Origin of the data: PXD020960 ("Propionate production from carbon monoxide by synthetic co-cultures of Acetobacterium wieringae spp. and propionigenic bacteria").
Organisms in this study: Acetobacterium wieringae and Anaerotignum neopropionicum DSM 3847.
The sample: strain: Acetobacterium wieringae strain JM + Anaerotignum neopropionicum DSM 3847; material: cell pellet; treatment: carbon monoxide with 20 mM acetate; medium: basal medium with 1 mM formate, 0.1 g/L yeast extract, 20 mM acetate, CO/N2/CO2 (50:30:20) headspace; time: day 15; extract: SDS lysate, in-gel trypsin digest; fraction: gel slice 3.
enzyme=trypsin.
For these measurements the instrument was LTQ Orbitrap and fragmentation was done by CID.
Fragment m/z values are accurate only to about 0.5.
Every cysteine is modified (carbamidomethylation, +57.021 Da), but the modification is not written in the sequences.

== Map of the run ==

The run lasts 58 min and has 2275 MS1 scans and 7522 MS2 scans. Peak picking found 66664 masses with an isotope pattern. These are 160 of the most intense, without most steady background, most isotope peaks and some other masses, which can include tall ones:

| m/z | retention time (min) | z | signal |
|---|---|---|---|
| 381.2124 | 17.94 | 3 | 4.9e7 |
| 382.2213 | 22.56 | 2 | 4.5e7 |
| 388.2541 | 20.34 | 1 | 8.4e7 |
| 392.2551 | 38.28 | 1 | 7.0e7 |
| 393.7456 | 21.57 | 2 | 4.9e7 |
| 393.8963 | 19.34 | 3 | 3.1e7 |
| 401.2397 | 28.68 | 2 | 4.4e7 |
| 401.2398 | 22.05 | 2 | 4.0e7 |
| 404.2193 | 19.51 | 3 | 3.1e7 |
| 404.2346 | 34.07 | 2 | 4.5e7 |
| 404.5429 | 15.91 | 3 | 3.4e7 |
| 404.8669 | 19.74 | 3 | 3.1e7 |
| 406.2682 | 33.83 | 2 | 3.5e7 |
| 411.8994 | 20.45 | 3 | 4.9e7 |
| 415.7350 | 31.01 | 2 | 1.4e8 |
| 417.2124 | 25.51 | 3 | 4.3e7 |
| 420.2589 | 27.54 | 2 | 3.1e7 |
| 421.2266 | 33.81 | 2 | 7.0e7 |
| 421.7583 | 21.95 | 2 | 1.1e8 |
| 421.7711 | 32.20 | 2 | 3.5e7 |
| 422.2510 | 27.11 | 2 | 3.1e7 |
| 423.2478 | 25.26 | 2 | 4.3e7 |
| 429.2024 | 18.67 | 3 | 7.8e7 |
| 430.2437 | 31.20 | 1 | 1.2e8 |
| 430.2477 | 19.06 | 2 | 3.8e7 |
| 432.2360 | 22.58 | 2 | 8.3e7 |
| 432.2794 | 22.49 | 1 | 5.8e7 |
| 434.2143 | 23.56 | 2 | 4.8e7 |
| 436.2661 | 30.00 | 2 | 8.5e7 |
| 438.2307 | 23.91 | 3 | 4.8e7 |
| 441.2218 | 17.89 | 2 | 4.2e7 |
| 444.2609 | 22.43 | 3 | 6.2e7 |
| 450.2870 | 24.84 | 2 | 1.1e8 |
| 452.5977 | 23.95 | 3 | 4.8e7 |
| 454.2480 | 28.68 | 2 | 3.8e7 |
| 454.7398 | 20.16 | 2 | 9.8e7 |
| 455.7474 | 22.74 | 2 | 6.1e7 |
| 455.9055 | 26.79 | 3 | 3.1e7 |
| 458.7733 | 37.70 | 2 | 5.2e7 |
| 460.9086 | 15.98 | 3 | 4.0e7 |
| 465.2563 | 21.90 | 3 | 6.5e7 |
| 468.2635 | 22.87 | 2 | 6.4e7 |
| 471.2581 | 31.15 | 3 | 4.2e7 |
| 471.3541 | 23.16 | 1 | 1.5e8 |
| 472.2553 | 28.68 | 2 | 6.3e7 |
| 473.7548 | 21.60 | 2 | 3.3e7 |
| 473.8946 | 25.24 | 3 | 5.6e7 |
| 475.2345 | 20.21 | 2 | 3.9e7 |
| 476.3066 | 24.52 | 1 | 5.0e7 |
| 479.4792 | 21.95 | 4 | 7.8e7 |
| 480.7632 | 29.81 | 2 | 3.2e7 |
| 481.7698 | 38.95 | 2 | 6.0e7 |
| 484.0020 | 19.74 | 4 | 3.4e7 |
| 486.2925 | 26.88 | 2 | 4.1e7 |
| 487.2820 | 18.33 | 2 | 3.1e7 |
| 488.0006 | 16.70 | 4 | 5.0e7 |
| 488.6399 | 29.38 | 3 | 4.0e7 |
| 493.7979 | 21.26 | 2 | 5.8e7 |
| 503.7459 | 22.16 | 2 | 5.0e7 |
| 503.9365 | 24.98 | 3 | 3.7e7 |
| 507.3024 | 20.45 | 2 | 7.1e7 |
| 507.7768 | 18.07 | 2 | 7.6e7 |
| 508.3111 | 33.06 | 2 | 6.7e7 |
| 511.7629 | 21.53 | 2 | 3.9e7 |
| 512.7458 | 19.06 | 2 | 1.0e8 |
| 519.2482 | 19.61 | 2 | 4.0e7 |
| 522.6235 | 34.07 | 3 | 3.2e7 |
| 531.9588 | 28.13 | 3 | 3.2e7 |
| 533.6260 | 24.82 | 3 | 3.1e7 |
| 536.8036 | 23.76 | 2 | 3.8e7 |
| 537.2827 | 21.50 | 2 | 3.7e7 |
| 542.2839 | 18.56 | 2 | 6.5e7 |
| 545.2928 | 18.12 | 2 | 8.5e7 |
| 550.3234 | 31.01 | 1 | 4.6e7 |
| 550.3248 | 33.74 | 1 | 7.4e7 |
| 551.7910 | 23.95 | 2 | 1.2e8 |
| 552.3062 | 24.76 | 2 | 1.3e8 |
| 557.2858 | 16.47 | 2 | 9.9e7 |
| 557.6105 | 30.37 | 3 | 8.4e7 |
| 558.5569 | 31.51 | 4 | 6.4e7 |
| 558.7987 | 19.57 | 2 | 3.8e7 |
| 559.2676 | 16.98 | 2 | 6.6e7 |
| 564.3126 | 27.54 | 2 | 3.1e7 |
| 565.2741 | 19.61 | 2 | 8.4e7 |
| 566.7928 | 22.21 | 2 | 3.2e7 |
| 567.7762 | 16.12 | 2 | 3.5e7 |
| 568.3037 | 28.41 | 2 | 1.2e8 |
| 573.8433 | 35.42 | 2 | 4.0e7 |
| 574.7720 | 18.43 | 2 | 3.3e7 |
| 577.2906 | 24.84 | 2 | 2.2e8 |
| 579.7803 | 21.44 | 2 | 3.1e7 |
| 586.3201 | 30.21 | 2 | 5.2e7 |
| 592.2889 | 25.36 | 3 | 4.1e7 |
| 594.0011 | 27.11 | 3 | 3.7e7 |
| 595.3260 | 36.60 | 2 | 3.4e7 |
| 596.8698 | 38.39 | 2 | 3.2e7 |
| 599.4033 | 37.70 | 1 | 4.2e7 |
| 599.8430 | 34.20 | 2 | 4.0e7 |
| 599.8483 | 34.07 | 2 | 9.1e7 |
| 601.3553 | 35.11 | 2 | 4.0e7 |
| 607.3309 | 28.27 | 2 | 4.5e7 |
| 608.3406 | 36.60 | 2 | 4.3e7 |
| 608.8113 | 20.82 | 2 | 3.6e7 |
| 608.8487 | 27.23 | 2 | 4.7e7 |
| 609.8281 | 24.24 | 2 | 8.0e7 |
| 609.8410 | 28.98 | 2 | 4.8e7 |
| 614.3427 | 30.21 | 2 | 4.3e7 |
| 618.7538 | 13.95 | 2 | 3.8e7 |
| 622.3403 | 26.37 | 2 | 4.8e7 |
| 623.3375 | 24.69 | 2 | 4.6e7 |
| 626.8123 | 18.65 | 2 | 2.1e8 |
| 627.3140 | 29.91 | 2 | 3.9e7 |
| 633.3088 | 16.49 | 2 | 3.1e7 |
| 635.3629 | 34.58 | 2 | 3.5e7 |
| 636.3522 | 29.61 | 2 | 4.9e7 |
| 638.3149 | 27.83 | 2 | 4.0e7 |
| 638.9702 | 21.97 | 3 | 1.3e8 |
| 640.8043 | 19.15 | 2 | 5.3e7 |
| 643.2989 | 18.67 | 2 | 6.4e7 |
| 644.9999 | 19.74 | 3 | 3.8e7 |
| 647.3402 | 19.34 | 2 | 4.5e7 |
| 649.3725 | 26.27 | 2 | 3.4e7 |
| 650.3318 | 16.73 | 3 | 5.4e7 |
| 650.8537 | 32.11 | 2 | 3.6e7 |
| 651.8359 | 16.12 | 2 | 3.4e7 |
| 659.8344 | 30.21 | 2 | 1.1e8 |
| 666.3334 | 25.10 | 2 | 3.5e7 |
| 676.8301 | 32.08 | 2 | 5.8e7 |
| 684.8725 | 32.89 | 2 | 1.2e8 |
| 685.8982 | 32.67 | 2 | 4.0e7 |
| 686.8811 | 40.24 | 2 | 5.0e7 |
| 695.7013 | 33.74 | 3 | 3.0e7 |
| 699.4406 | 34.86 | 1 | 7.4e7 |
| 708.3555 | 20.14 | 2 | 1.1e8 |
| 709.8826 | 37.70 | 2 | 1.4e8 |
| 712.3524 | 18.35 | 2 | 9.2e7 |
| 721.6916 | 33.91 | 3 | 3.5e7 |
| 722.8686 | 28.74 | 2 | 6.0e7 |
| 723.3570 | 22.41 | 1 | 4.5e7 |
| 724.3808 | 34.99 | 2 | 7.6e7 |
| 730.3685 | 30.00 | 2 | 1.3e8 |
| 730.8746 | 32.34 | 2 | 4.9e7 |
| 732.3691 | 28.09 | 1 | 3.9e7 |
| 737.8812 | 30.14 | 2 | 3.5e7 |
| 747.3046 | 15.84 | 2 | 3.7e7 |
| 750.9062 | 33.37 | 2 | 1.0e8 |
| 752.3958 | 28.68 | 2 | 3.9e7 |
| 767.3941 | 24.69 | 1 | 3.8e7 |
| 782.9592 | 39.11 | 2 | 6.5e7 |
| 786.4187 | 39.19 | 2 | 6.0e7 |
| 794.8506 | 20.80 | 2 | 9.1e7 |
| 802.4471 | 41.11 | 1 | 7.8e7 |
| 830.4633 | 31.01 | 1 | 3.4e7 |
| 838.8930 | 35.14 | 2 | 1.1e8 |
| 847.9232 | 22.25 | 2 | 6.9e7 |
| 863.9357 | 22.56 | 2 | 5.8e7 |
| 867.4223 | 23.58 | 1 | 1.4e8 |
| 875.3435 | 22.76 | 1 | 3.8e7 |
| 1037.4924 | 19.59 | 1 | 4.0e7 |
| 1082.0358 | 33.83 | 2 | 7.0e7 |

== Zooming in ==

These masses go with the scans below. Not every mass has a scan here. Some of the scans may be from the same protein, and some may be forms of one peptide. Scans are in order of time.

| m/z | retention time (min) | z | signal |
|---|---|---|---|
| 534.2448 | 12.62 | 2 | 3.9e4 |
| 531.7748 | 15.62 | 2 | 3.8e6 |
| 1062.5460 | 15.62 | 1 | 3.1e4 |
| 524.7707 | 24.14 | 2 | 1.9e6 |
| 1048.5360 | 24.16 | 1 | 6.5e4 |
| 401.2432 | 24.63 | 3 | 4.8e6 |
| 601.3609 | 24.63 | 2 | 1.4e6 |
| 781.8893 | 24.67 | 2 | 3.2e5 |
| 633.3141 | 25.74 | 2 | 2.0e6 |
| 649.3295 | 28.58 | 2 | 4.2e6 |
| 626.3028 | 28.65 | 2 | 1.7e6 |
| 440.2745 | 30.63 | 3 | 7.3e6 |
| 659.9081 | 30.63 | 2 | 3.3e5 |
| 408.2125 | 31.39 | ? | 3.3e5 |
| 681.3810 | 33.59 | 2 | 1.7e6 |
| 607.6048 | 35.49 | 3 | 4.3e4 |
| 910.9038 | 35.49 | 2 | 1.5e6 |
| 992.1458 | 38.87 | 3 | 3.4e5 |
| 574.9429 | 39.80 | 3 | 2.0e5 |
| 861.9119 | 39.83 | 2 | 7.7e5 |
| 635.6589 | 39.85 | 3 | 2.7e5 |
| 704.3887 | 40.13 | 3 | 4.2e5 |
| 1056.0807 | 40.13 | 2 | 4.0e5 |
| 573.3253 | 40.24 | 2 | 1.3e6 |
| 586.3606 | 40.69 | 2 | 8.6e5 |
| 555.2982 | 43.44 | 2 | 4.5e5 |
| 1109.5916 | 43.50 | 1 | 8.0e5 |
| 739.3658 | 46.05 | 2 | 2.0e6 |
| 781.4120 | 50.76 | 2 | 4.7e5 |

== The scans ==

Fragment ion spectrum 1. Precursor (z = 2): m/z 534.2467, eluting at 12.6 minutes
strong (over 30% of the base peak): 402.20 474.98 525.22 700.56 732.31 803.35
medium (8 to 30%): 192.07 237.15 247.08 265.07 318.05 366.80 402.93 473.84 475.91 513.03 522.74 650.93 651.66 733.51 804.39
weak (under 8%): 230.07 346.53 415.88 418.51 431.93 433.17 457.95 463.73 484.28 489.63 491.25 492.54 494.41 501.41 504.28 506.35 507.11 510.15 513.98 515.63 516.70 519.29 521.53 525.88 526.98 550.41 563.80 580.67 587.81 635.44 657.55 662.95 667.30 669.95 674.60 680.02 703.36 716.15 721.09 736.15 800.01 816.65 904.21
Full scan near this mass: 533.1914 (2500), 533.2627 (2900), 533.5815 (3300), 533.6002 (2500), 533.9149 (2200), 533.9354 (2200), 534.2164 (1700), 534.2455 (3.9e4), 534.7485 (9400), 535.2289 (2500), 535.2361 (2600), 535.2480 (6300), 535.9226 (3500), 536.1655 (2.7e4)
Peaks accounted for:
474.98	y5
732.31	y7 +PC
366.80	y7(2+)
803.35	y8 +A
402.20	y8(2+)
265.07	b2 +YT
247.08	b2-18
237.15	a2
318.05	b3-18 or y6(2+)
525.22	p-18(2+)
475.91	y5 M+1
804.39	y8 M+1
First choice: YTAPCGEAAK
How sure: almost certain
From: Acetylornithine aminotransferase (argD, A0A136WHW8, Anaerotignum neopropionicum)

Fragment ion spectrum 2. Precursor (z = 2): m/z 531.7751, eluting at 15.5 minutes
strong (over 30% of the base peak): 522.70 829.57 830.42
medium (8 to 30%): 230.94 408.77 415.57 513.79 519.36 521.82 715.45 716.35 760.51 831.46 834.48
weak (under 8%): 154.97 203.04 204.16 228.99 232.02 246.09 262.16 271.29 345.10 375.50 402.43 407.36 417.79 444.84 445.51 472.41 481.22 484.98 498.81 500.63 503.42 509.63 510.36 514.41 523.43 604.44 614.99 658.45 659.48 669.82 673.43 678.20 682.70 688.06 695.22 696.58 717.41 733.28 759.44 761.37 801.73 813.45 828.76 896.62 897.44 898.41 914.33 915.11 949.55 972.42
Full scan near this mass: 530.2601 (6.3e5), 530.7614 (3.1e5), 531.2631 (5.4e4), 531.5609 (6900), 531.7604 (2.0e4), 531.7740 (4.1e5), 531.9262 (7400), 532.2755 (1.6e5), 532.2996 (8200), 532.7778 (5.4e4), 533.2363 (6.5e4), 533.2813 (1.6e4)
Peaks accounted for:
262.16	y2 +SR
503.42	y4 +QI
604.44	y5 +T
733.28	y6 +E
834.48	y7 +T
949.55	y8 +D
715.45	y6-18
716.35	y6-17
408.77	y7-18(2+)
522.70	p-18(2+)
717.41	y6-17 M+1
First choice: IDTETQISR
How sure: almost certain
From: Homoserine O-acetyltransferase (metA, A0A136WF97, Anaerotignum neopropionicum)

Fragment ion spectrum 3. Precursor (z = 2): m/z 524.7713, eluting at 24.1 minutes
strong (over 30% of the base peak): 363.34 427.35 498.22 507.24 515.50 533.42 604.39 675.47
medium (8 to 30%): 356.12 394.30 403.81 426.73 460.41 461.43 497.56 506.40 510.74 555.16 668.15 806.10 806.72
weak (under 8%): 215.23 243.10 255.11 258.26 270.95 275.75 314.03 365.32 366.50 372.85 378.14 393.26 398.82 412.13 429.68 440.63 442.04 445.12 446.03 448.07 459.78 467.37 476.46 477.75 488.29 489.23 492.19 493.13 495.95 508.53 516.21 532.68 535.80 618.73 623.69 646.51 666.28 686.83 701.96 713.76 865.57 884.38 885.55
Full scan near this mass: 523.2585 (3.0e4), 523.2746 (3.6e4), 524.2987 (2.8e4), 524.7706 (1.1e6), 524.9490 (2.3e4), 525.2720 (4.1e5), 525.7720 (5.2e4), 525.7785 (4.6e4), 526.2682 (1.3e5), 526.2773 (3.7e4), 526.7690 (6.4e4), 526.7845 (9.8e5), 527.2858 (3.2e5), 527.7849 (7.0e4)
Peaks accounted for:
363.34	y3 +SEK
476.46	y4 +L
533.42	y5 +G
604.39	y6 +A
675.47	y7 +A
806.72	y8 +M
403.81	y8(2+)
460.41	y9(2+) +L
243.10	b2 +EL
356.12	b3-18
427.35	b4-18
498.22	b5-18
555.16	b6-18
215.23	a2
515.50	p-18(2+)
First choice: ELMAAGLSEK
How sure: almost certain
From: Flavin-dependent thymidylate synthase (thyX, A0A1F2PF87, Acetobacterium wieringae)

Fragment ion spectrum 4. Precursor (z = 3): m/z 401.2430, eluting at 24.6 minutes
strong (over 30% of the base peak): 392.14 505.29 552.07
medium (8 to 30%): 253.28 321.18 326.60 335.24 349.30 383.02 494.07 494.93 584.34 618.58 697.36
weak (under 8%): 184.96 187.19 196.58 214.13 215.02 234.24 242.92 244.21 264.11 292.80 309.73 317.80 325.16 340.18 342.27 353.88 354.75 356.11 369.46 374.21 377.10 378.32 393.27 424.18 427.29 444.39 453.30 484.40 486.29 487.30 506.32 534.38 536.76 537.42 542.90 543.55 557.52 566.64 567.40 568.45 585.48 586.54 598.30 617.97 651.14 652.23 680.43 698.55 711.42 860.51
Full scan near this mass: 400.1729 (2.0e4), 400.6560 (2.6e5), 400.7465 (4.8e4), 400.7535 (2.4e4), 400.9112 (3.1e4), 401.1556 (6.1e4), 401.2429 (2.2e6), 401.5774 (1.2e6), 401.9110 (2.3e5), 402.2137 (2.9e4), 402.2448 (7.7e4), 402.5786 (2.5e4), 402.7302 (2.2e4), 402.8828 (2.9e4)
Peaks accounted for:
321.18	y3 +SSK
392.14	y4 +A
505.29	y5 +L
253.28	y5(2+)
309.73	y6(2+) +I
860.51	y8 +LE
494.93	y9(2+) +K
552.07	y10(2+) +N
214.13	b2 +VN
342.27	b3 +K
584.34	b5 +LE
697.36	b6 +I
349.30	b6(2+)
325.16	b3-17
393.27	y4 M+1
506.32	y5 M+1
585.48	b5 M+1
698.55	b6 M+1
First choice: VNKLEILASSK
How sure: almost certain
From: Homoserine O-acetyltransferase (metA, A0A136WF97, Anaerotignum neopropionicum)

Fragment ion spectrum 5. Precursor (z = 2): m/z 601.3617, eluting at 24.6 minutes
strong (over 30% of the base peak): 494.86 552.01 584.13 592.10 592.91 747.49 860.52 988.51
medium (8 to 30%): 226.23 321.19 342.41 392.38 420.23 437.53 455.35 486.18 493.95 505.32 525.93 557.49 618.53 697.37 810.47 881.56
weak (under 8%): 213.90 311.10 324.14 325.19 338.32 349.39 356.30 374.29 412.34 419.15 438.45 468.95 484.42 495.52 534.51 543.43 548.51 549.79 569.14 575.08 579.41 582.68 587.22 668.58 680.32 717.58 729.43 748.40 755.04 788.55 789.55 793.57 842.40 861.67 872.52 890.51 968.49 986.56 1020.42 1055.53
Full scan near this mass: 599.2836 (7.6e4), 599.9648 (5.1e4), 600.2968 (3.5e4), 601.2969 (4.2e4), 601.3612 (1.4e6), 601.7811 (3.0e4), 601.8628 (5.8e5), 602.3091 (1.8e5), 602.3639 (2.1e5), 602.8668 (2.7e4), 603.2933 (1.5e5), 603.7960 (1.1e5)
Same neutral mass as scan 4, at another charge and at about the same time. Shared peaks include scan 4's b5, b6, y3, y4, y5, y8, y9(2+) and y10(2+).
Peaks accounted for:
321.19	y3 +SSK
392.38	y4 +A
505.32	y5 +L
618.53	y6 +I
747.49	y7 +E
860.52	y8 +L
988.51	y9 +K
494.86	y9(2+)
552.01	y10(2+) +N
342.41	b3 +VNK
455.35	b4 +L
584.13	b5 +E
697.37	b6 +I
810.47	b7 +L
881.56	b8 +A
968.49	b9 +S
1055.53	b10 +S
729.43	y7-18
324.14	b3-18
325.19	b3-17
437.53	b4-18
680.32	b6-17
793.57	b7-17
592.10	p-18(2+)
748.40	y7 M+1
861.67	y8 M+1
First choice: VNKLEILASSK
How sure: almost certain
From: Homoserine O-acetyltransferase (metA, A0A136WF97, Anaerotignum neopropionicum)

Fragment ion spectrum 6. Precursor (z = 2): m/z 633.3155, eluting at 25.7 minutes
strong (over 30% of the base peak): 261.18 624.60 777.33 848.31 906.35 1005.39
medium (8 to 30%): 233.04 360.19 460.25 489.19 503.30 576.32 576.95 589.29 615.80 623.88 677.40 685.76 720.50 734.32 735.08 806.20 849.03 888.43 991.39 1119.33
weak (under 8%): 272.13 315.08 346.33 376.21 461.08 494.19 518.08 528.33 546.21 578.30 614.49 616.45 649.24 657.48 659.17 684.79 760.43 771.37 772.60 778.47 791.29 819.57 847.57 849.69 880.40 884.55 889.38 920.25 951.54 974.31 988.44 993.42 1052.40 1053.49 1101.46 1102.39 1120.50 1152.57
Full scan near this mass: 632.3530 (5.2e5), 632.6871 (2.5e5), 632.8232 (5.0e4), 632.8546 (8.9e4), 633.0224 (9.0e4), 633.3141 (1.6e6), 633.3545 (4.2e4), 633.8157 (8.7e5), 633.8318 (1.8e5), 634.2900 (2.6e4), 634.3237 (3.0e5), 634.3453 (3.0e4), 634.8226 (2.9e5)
Peaks accounted for:
346.33	y3 +AQK
460.25	y4 +N
589.29	y5 +E
720.50	y6 +M
777.33	y7 +G
906.35	y8 +E
1005.39	y9 +V
503.30	y9(2+)
1152.57	y10 +F
576.95	y10(2+)
261.18	b2 +IF
360.19	b3 +V
489.19	b4 +E
546.21	b5 +G
677.40	b6 +M
806.20	b7 +E
920.25	b8 +N
991.39	b9 +A
1119.33	b10 +Q
888.43	y8-18
988.44	y9-17
528.33	b5-18
974.31	b9-17
1101.46	b10-18
1102.39	b10-17
233.04	a2
624.60	p-18(2+)
461.08	y4 M+1
778.47	y7 M+1
1120.50	b10 M+1
First choice: IFVEGMENAQK
How sure: almost certain
From: Flavin-dependent thymidylate synthase (thyX, A0A1F2PF87, Acetobacterium wieringae)

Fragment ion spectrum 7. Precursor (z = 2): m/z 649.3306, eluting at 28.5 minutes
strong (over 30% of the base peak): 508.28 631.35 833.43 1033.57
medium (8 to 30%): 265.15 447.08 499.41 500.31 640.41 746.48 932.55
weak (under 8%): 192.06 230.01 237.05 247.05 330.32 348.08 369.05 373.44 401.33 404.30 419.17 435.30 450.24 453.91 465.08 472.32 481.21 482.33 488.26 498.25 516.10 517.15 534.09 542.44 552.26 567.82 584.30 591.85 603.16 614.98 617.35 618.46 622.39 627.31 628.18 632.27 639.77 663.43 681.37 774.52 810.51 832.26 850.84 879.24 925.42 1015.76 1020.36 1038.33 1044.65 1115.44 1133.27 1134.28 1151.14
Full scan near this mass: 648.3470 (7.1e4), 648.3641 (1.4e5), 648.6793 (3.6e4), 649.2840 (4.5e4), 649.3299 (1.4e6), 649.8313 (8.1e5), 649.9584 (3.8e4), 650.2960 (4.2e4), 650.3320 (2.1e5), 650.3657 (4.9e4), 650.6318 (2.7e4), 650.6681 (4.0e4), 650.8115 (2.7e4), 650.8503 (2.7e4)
Peaks accounted for:
373.44	y3 +ILK
617.35	y5 +ED
746.48	y6 +E
833.43	y7 +S
932.55	y8 +V
1033.57	y9 +T
265.15	b2 +YT
552.26	b5 +TVS
681.37	b6 +E
810.51	b7 +E
925.42	b8 +D
508.28	y9-18(2+)
247.05	b2-18
348.08	b3-18
640.41	p-18(2+)
First choice: YTTVSEEDILK
How sure: almost certain
From: Homoserine O-acetyltransferase (metA, A0A136WF97, Anaerotignum neopropionicum)

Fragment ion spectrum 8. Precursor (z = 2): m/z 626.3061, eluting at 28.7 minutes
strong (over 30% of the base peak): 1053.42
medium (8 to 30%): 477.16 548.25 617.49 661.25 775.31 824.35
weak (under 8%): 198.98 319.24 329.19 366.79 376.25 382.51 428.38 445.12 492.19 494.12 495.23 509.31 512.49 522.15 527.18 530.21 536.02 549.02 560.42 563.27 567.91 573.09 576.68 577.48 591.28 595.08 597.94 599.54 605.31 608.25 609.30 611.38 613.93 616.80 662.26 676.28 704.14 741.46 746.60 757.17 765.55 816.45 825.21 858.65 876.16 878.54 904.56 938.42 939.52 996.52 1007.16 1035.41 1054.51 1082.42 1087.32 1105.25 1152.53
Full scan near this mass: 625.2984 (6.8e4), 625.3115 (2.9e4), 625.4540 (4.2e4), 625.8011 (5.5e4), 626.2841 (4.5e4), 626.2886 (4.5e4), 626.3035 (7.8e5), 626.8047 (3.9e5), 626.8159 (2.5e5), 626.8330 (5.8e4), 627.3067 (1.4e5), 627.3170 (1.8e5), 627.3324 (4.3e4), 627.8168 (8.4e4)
Peaks accounted for:
376.25	y3 +GHY
477.16	y4 +T
548.25	y5 +A
661.25	y6 +L
824.35	y7 +Y
939.52	y8 +D
996.52	y9 +G
1053.42	y10 +G
527.18	y10(2+)
1152.53	y11 +V
576.68	y11(2+)
198.98	b2 +VV
591.28	b6
775.31	b8 +LA
676.28	a7
617.49	p-18(2+)
662.26	y6 M+1
825.21	y7 M+1
1054.51	y10 M+1
First choice: VVGGDYLATGHY
How sure: almost certain
From: tRNA-specific 2-thiouridylase MnmA (mnmA_2, A0A1F2PFK7, Acetobacterium wieringae)

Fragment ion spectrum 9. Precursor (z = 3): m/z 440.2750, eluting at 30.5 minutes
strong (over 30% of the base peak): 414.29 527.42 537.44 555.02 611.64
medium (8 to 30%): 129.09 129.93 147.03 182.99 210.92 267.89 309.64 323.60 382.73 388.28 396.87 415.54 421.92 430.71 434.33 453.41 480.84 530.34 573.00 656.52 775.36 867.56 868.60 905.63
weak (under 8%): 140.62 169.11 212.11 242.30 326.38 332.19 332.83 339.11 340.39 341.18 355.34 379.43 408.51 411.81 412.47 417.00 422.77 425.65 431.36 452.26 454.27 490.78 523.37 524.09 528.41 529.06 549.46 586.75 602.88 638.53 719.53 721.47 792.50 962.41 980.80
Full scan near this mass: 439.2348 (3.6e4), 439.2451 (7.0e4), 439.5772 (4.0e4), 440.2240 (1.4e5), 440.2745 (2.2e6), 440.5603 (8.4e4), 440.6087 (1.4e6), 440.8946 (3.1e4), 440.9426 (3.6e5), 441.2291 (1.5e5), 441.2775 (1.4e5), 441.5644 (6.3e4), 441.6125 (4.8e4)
Peaks accounted for:
147.03	y1 +K
414.29	y4 +PAV
527.42	y5 +L
656.52	y6 +E
867.56	y8 +PN
490.78	y9(2+) +I
555.02	y10(2+) +K
611.64	y11(2+) +I
452.26	b4
549.46	b5 +P
332.19	b6(2+) +N
792.50	b7 +E
396.87	b7(2+)
905.63	b8 +L
453.41	b8(2+)
537.44	b10(2+) +PA
129.09	y1-18
868.60	y8 M+1
First choice: PIKIPNELPAVK
How sure: almost certain
From: Homoserine O-acetyltransferase (metA, A0A136WF97, Anaerotignum neopropionicum)

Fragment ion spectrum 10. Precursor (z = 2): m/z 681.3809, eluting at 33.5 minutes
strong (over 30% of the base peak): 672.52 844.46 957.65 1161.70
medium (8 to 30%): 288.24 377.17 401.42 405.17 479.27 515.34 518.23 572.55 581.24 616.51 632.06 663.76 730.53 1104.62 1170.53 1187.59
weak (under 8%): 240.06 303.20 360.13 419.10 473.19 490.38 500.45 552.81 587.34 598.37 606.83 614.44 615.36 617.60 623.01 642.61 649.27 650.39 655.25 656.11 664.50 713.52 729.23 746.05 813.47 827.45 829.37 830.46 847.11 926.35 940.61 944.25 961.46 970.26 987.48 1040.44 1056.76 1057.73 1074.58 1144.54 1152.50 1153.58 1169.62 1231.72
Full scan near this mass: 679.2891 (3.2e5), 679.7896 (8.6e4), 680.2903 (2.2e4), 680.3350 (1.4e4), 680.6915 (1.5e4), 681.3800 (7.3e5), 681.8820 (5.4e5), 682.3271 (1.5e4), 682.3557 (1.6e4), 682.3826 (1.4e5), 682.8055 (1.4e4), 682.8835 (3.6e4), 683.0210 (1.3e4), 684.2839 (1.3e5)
Peaks accounted for:
288.24	y2 +IR
401.42	y3 +L
515.34	y4 +N
616.51	y5 +T
730.53	y6 +N
844.46	y7 +N
957.65	y8 +I
479.27	y8(2+)
1104.62	y9 +F
552.81	y9(2+)
1161.70	y10 +G
581.24	y10(2+)
632.06	y11(2+) +T
405.17	b4
518.23	b5 +I
961.46	b9
1074.58	b10 +L
1187.59	b11 +I
598.37	y5-18
827.45	y7-17
940.61	y8-17
1144.54	y10-17
572.55	y10-18(2+)
240.06	b3-18
500.45	b5-18
614.44	b6-18
729.23	b7-17
829.37	b8-18
830.46	b8-17
1169.62	b11-18
1170.53	b11-17
377.17	a4
490.38	a5
672.52	p-18(2+)
617.60	y5 M+1
First choice: VTGFINNTNLIR
How sure: almost certain
From: CobQ/CobB/MinD/ParA nucleotide binding domain protein (CLNEO_17820, A0A136WE28, Anaerotignum neopropionicum)

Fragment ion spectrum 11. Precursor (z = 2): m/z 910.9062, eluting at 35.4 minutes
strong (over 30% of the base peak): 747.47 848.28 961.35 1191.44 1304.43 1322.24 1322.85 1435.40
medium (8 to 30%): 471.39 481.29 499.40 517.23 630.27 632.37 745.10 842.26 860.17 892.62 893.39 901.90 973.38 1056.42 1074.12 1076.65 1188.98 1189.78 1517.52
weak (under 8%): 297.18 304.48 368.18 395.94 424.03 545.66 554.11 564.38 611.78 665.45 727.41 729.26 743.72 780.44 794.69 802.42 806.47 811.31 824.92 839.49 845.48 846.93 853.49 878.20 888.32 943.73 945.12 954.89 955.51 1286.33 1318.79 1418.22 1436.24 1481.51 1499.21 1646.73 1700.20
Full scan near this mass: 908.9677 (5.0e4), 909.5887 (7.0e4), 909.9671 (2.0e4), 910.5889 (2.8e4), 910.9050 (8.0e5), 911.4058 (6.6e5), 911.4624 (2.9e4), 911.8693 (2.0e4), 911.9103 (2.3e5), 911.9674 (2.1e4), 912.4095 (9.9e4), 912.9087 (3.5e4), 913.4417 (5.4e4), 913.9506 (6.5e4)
Peaks accounted for:
517.23	y4
632.37	y5 +D
747.47	y6 +D
848.28	y7 +T
961.35	y8 +L
1076.65	y9 +D
1191.44	y10 +D
1322.85	y11 +M
1435.40	y12 +I
811.31	y14(2+) +GE
846.93	y15(2+) +A
630.27	b7
745.10	b8 +D
860.17	b9 +D
973.38	b10 +L
1074.12	b11 +T
1304.43	b13 +DD
1517.52	b15 +NV
1646.73	b16 +E
729.26	y6-18
368.18	b5-18
727.41	b8-18
842.26	b9-18
955.51	b10-18
1056.42	b11-18
1286.33	b13-18
471.39	a6
481.29	b6-18 or y8(2+)
499.40	b6 or y4-18
901.90	p-18(2+)
1436.24	y12 M+1
First choice: AGAGEIMDDLTDDNVER
How sure: almost certain
From: Flavin-dependent thymidylate synthase (thyX, A0A1F2PF87, Acetobacterium wieringae)

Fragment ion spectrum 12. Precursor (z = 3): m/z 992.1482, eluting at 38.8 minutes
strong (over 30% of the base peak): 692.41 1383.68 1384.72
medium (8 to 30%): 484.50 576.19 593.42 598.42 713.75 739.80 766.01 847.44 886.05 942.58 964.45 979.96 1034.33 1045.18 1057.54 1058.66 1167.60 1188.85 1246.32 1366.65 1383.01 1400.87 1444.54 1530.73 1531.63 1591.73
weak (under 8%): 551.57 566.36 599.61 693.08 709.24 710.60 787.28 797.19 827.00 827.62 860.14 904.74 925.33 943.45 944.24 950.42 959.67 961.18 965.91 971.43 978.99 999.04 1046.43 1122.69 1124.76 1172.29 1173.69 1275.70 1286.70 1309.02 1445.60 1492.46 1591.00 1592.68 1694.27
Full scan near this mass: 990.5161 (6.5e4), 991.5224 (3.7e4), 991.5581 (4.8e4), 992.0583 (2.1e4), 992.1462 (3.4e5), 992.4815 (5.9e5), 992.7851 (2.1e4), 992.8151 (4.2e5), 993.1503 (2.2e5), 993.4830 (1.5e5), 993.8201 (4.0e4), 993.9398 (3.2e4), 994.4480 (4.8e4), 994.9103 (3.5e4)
Peaks accounted for:
484.50	y4
598.42	y5 +N
827.62	y7 +TQ
942.58	y8 +D
1057.54	y9 +D
1286.70	y11 +ND
1383.68	y12 +P
692.41	y12(2+)
1530.73	y13 +F
766.01	y13(2+)
847.44	y14(2+) +Y
904.74	y15(2+) +N
1045.18	y18(2+) +IPA
1309.02	y24(2+)
1167.60	b12
1444.54	b14 +NY
1591.73	b15 +F
959.67	b18(2+) +PND
1246.32	b23(2+)
1400.87	b26(2+) +PLV
950.42	b18-18(2+)
979.96	y17-17(2+) or y17-18(2+)
1188.85	y21(2+) or b22(2+)
1366.65	y12-17 or y25(2+)
943.45	y8 M+1
1058.66	y9 M+1
1384.72	y12 M+1
1445.60	b14 M+1
1531.63	y13 M+1
1592.68	b15 M+1
First choice: DKNAGLDTAIPANYFPNDDDTQNPLVR
How sure: almost certain
From: Homoserine O-acetyltransferase (metA, A0A136WF97, Anaerotignum neopropionicum)

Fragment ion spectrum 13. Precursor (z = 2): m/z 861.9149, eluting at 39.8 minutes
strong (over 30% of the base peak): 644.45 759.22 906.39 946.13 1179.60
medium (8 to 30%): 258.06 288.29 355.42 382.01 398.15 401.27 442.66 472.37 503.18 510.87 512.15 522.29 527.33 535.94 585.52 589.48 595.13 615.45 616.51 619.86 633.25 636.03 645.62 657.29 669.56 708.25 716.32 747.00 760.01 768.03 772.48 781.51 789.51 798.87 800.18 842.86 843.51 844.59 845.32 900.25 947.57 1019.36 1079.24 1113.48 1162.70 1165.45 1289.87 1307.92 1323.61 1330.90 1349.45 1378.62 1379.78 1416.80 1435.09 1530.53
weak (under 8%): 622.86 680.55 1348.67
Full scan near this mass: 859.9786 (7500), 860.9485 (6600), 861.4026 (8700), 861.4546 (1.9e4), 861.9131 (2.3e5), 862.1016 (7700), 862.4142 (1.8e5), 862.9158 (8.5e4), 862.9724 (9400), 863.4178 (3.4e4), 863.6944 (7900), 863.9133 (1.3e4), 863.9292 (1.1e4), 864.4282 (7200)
Peaks accounted for:
288.29	y2 +LR
401.27	y3 +I
472.37	y4 +A
644.45	y6 +GD
759.22	y7 +D
906.39	y8 +F
1019.36	y9 +L
1179.60	y10 +C
1378.62	y12 +AQ
747.00	y13(2+) +N
1079.24	b9
398.15	b4-18
527.33	b5-17
1530.53	b14-18
645.62	y6 M+1
1379.78	y12 M+1
First choice: ETNAQCLFDGDAILR
How sure: almost certain
From: CobQ/CobB/MinD/ParA nucleotide binding domain protein (CLNEO_17820, A0A136WE28, Anaerotignum neopropionicum)

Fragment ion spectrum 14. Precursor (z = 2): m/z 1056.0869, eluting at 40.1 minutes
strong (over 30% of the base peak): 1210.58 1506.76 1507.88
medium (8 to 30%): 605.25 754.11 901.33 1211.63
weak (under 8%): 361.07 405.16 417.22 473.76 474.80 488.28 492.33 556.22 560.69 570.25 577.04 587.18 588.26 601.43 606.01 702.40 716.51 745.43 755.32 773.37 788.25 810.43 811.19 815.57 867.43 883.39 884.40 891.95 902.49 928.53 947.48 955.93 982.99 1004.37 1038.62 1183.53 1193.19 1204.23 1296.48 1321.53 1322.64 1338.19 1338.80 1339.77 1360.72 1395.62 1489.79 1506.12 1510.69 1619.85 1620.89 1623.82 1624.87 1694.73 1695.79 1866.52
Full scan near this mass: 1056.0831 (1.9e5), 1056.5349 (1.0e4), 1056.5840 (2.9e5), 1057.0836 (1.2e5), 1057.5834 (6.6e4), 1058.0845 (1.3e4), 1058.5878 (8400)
Peaks accounted for:
417.22	y4
601.43	y6 +LA
716.51	y7 +D
815.57	y8 +V
928.53	y9 +I
1210.58	y12 +PGQ
1338.80	y13 +Q
1506.76	y15 +PA
754.11	y15(2+)
1619.85	y16 +L
810.43	y16(2+)
891.95	y17(2+) +Y
492.33	b4
605.25	b5 +L
773.37	b7 +PA
901.33	b8 +Q
1183.53	b11 +PGQ
1296.48	b12 +I
1395.62	b13 +V
1510.69	b14 +D
1623.82	b15 +L
1694.73	b16 +A
1321.53	y13-17
1489.79	y15-17
587.18	b5-18
883.39	b8-18
902.49	b8 M+1
1211.63	y12 M+1
1322.64	y13-17 M+1
1339.77	y13 M+1
1507.88	y15 M+1
1620.89	y16 M+1
1624.87	b15 M+1
1695.79	b16 M+1
First choice: LSQYLPAQPGQIVDLAGNVK
How sure: almost certain
From: tRNA-specific 2-thiouridylase MnmA (mnmA_2, A0A1F2PFK7, Acetobacterium wieringae)

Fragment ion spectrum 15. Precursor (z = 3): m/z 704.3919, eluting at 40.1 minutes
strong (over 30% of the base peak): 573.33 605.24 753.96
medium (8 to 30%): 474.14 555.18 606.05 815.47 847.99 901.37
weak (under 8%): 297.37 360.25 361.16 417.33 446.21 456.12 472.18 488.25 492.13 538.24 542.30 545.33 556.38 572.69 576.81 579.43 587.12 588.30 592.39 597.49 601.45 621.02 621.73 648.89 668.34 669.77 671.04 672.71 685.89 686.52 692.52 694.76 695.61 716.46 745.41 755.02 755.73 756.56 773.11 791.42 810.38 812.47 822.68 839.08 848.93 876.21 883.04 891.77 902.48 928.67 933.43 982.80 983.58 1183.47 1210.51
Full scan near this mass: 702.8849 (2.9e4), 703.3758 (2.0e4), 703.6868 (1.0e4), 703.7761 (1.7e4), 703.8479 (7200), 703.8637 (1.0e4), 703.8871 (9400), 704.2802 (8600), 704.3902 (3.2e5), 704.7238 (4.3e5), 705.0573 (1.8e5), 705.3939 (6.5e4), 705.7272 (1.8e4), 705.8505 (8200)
The same neutral mass as scan 14, in a different charge state and at about the same time. The peaks in common include scan 14's b8, y4, y7, y8, y9, y12, y15(2+) and y16(2+).
Peaks accounted for:
417.33	y4
488.25	y5 +A
716.46	y7 +DL
815.47	y8 +V
928.67	y9 +I
1210.51	y12 +PGQ
669.77	y13(2+) +Q
753.96	y15(2+) +PA
810.38	y16(2+) +L
492.13	b4
605.24	b5 +L
901.37	b8 +PAQ
648.89	b12(2+)
812.47	b15(2+) +VDL
847.99	b16(2+) +A
474.14	b4-18
902.48	b8 M+1
First choice: LSQYLPAQPGQIVDLAGNVK
How sure: almost certain
From: tRNA-specific 2-thiouridylase MnmA (mnmA_2, A0A1F2PFK7, Acetobacterium wieringae)

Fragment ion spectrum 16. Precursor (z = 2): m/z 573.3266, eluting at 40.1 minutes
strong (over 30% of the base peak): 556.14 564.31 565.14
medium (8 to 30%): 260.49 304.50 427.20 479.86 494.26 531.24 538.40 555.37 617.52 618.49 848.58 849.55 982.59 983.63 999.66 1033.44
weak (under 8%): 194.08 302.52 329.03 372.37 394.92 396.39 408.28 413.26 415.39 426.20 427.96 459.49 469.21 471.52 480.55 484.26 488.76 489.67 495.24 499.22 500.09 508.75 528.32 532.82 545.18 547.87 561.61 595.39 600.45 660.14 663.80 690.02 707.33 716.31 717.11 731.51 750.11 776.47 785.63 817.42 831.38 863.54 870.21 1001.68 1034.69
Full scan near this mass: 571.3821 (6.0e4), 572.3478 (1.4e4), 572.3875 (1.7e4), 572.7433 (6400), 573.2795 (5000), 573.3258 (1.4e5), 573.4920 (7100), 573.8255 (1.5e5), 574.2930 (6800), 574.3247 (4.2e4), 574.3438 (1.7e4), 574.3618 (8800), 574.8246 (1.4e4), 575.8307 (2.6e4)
Peaks accounted for:
260.49	y2 +LK
617.52	y5 +EDL
999.66	b9
600.45	y5-17
413.26	b4-17
982.59	b9-17
564.31	p-18(2+)
618.49	y5 M+1
First choice: QSLTVEDLLK
How sure: about even
From: ATP-binding cassette domain-containing protein (metN2, A0A1F2PG84, Acetobacterium wieringae), if the peptide is right

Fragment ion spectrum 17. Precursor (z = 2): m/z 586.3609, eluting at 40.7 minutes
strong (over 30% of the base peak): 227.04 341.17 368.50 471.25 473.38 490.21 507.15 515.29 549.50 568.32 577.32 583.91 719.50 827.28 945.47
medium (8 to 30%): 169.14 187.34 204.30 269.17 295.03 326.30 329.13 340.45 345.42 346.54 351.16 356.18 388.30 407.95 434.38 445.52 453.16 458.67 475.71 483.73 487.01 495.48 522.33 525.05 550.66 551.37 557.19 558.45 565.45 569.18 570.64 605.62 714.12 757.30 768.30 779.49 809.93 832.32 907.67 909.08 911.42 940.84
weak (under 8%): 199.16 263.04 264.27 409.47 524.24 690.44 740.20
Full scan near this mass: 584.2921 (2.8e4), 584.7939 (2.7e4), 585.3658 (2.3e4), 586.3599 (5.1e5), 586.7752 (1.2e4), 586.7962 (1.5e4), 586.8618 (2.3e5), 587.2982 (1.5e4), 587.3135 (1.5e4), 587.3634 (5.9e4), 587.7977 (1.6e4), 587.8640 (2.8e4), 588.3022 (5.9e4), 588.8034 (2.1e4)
Peaks accounted for:
832.32	y7
945.47	y8 +L
473.38	y8(2+)
227.04	b2 +IL
453.16	b4 +LL
827.28	b7 +NLM(+15.99)
199.16	a2
577.32	p-18(2+)
First choice: ILLLNLM(+15.99)PTK
How sure: more likely than not
From: Homoserine O-acetyltransferase (metA, A0A136WF97, Anaerotignum neopropionicum), if the peptide is right

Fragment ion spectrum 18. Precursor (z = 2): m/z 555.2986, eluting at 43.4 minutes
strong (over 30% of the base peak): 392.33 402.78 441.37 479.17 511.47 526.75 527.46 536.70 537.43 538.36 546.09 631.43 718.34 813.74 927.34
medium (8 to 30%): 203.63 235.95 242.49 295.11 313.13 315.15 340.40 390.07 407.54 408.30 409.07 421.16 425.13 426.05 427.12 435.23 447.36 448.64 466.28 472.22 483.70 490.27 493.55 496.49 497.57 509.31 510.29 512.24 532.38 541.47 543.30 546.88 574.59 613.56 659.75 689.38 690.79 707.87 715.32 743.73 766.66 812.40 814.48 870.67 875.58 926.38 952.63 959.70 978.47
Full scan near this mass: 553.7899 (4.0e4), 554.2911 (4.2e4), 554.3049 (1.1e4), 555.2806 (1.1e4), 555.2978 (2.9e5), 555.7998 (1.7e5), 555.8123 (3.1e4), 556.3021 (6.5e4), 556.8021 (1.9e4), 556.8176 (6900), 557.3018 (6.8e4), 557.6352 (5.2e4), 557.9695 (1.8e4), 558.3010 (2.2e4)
Peaks accounted for:
295.11	y2 +YI
392.33	y3 +P
479.17	y4 +S
689.38	y6 +PI
421.16	b4
631.43	b6 +PI
718.34	b7 +S
978.47	b9 +PY
546.09	p-18(2+)
First choice: LYGSPISPYI
How sure: almost certain
From: Peptidoglycan DD-metalloendopeptidase family protein (FXB42_08485, A0A5D0WNI5, Acetobacterium wieringae)

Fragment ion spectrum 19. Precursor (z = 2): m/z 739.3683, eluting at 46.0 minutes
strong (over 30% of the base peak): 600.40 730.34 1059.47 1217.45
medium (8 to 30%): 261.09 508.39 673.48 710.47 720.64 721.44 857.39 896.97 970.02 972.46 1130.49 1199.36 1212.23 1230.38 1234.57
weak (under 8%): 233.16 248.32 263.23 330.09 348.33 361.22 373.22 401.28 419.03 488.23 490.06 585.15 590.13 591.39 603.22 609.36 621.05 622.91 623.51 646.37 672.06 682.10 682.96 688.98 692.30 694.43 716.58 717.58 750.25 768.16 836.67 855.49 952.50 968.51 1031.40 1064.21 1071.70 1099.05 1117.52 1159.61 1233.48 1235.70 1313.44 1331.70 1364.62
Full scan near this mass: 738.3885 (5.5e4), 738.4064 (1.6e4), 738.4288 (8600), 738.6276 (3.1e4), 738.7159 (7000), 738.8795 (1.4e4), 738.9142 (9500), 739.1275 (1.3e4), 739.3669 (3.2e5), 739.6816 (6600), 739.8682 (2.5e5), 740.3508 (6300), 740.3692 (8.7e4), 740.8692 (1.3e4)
Peaks accounted for:
248.32	y2 +TK
361.22	y3 +I
508.39	y4 +F
710.47	y6 +SD
857.39	y7 +F
972.46	y8 +D
1059.47	y9 +S
1130.49	y10 +A
1217.45	y11 +S
609.36	y11(2+)
1364.62	y12 +F
682.96	y12(2+)
261.09	b2 +IF
348.33	b3 +S
419.03	b4 +A
621.05	b6 +SD
768.16	b7 +F
855.49	b8 +S
1117.52	b10 +DF
1230.38	b11 +I
1331.70	b12 +T
692.30	y6-18
600.40	y11-18(2+)
330.09	b3-18
401.28	b4-18
488.23	b5-18
603.22	b6-18
750.25	b7-18
952.50	b9-18
1313.44	b12-18
233.16	a2
730.34	p-18(2+)
First choice: IFSASDFSDFITK
How sure: almost certain
From: Peptidoglycan DD-metalloendopeptidase family protein (FXB42_08485, A0A5D0WNI5, Acetobacterium wieringae)

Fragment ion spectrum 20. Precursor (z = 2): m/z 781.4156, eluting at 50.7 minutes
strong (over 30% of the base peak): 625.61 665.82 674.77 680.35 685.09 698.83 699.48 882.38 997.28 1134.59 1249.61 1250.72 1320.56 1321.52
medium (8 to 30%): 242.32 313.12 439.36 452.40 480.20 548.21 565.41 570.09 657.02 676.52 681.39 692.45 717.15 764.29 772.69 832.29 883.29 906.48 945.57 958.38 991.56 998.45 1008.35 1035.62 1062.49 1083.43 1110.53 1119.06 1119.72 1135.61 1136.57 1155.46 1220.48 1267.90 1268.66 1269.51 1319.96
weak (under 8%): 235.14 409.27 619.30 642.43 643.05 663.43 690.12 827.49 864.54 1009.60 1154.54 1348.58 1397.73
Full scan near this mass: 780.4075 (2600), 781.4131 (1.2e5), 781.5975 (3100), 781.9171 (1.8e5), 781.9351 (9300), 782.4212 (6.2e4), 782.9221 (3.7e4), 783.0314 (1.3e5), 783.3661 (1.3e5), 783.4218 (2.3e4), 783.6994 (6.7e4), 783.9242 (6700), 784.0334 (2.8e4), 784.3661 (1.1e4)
Peaks accounted for:
313.12	y2 +FF
882.38	y7
997.28	y8 +D
1110.53	y9 +L
1320.56	y11 +PI
452.40	b4
565.41	b5 +L
680.35	b6 +D
906.48	b8 +PE
1035.62	b9 +E
1134.59	b10 +V
1249.61	b11 +D
698.83	b12(2+) +F
548.21	b5-17
663.43	b6-17
772.69	p-18(2+)
681.39	b6 M+1
883.29	y7 M+1
998.45	y8 M+1
1135.61	b10 M+1
1250.72	b11 M+1
1321.52	y11 M+1
First choice: LKPILDPEEVDFF
How sure: almost certain
From: CobQ/CobB/MinD/ParA nucleotide binding domain protein (CLNEO_17820, A0A136WE28, Anaerotignum neopropionicum)

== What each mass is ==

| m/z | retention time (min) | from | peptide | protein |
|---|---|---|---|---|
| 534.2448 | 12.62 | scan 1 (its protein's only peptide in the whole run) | YTAPCGEAAK | argD (rests on one peptide) |
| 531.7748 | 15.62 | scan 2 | IDTETQISR | metA |
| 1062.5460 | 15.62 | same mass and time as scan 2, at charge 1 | IDTETQISR | metA |
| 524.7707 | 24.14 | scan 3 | ELMAAGLSEK | thyX |
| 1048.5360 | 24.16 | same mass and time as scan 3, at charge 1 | ELMAAGLSEK | thyX |
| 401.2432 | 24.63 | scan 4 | VNKLEILASSK | metA |
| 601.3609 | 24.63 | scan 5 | VNKLEILASSK | metA |
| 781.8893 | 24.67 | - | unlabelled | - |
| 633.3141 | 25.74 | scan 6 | IFVEGMENAQK | thyX |
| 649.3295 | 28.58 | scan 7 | YTTVSEEDILK | metA |
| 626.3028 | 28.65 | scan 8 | VVGGDYLATGHY | tRNA-specific 2-thiouridylase MnmA (A0A1F2PFK7) |
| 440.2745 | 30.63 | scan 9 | PIKIPNELPAVK | metA |
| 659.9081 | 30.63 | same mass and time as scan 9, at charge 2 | PIKIPNELPAVK | metA |
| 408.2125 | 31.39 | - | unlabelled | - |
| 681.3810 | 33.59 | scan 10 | VTGFINNTNLIR | CobQ/CobB/MinD/ParA nucleotide binding domain protein (A0A136WE28) |
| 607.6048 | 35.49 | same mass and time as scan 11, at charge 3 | AGAGEIMDDLTDDNVER | thyX |
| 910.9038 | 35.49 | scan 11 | AGAGEIMDDLTDDNVER | thyX |
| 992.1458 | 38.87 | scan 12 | DKNAGLDTAIPANYFPNDDDTQNPLVR | metA |
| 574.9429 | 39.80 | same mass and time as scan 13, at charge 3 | ETNAQCLFDGDAILR | CobQ/CobB/MinD/ParA nucleotide binding domain protein (A0A136WE28) |
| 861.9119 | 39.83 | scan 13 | ETNAQCLFDGDAILR | CobQ/CobB/MinD/ParA nucleotide binding domain protein (A0A136WE28) |
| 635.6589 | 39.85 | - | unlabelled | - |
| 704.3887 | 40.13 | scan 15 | LSQYLPAQPGQIVDLAGNVK | tRNA-specific 2-thiouridylase MnmA (A0A1F2PFK7) |
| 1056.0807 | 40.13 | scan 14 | LSQYLPAQPGQIVDLAGNVK | tRNA-specific 2-thiouridylase MnmA (A0A1F2PFK7) |
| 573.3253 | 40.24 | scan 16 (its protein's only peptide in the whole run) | QSLTVEDLLK (uncertain) | metN2, if the peptide is right (rests on one peptide) |
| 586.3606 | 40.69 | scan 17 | ILLLNLM(+15.99)PTK (uncertain) | metA, if the peptide is right |
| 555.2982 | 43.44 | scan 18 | LYGSPISPYI | Peptidoglycan DD-metalloendopeptidase family protein (A0A5D0WNI5) |
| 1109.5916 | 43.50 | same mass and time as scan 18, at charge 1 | LYGSPISPYI | Peptidoglycan DD-metalloendopeptidase family protein (A0A5D0WNI5) |
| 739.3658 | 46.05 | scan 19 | IFSASDFSDFITK | Peptidoglycan DD-metalloendopeptidase family protein (A0A5D0WNI5) |
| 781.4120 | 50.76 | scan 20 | LKPILDPEEVDFF | CobQ/CobB/MinD/ParA nucleotide binding domain protein (A0A136WE28) |

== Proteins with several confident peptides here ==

- Scans 2, 4, 5, 7, 9 and 12: 5 peptides of Homoserine O-acetyltransferase (metA, A0A136WF97, Anaerotignum neopropionicum). These scans cover residues 2-13, 48-56, 194-215 and 250-276 of its 306 residues. Scan 17 may belong here too.
- Scans 3, 6 and 11: 3 peptides of Flavin-dependent thymidylate synthase (thyX, A0A1F2PF87, Acetobacterium wieringae). These scans cover residues 31-47, 119-129 and 145-154 of its 256 residues.
- Scans 8, 14 and 15: 2 peptides of tRNA-specific 2-thiouridylase MnmA (mnmA_2, A0A1F2PFK7, Acetobacterium wieringae). These scans cover residues 113-124 and 205-224 of its 358 residues.
- Scans 10, 13 and 20: 3 peptides of CobQ/CobB/MinD/ParA nucleotide binding domain protein (CLNEO_17820, A0A136WE28, Anaerotignum neopropionicum). These scans cover residues 112-124 and 155-181 of its 225 residues.
- Scans 18 and 19: 2 peptides of Peptidoglycan DD-metalloendopeptidase family protein (FXB42_08485, A0A5D0WNI5, Acetobacterium wieringae). These scans cover residues 129-141 and 400-409 of its 409 residues.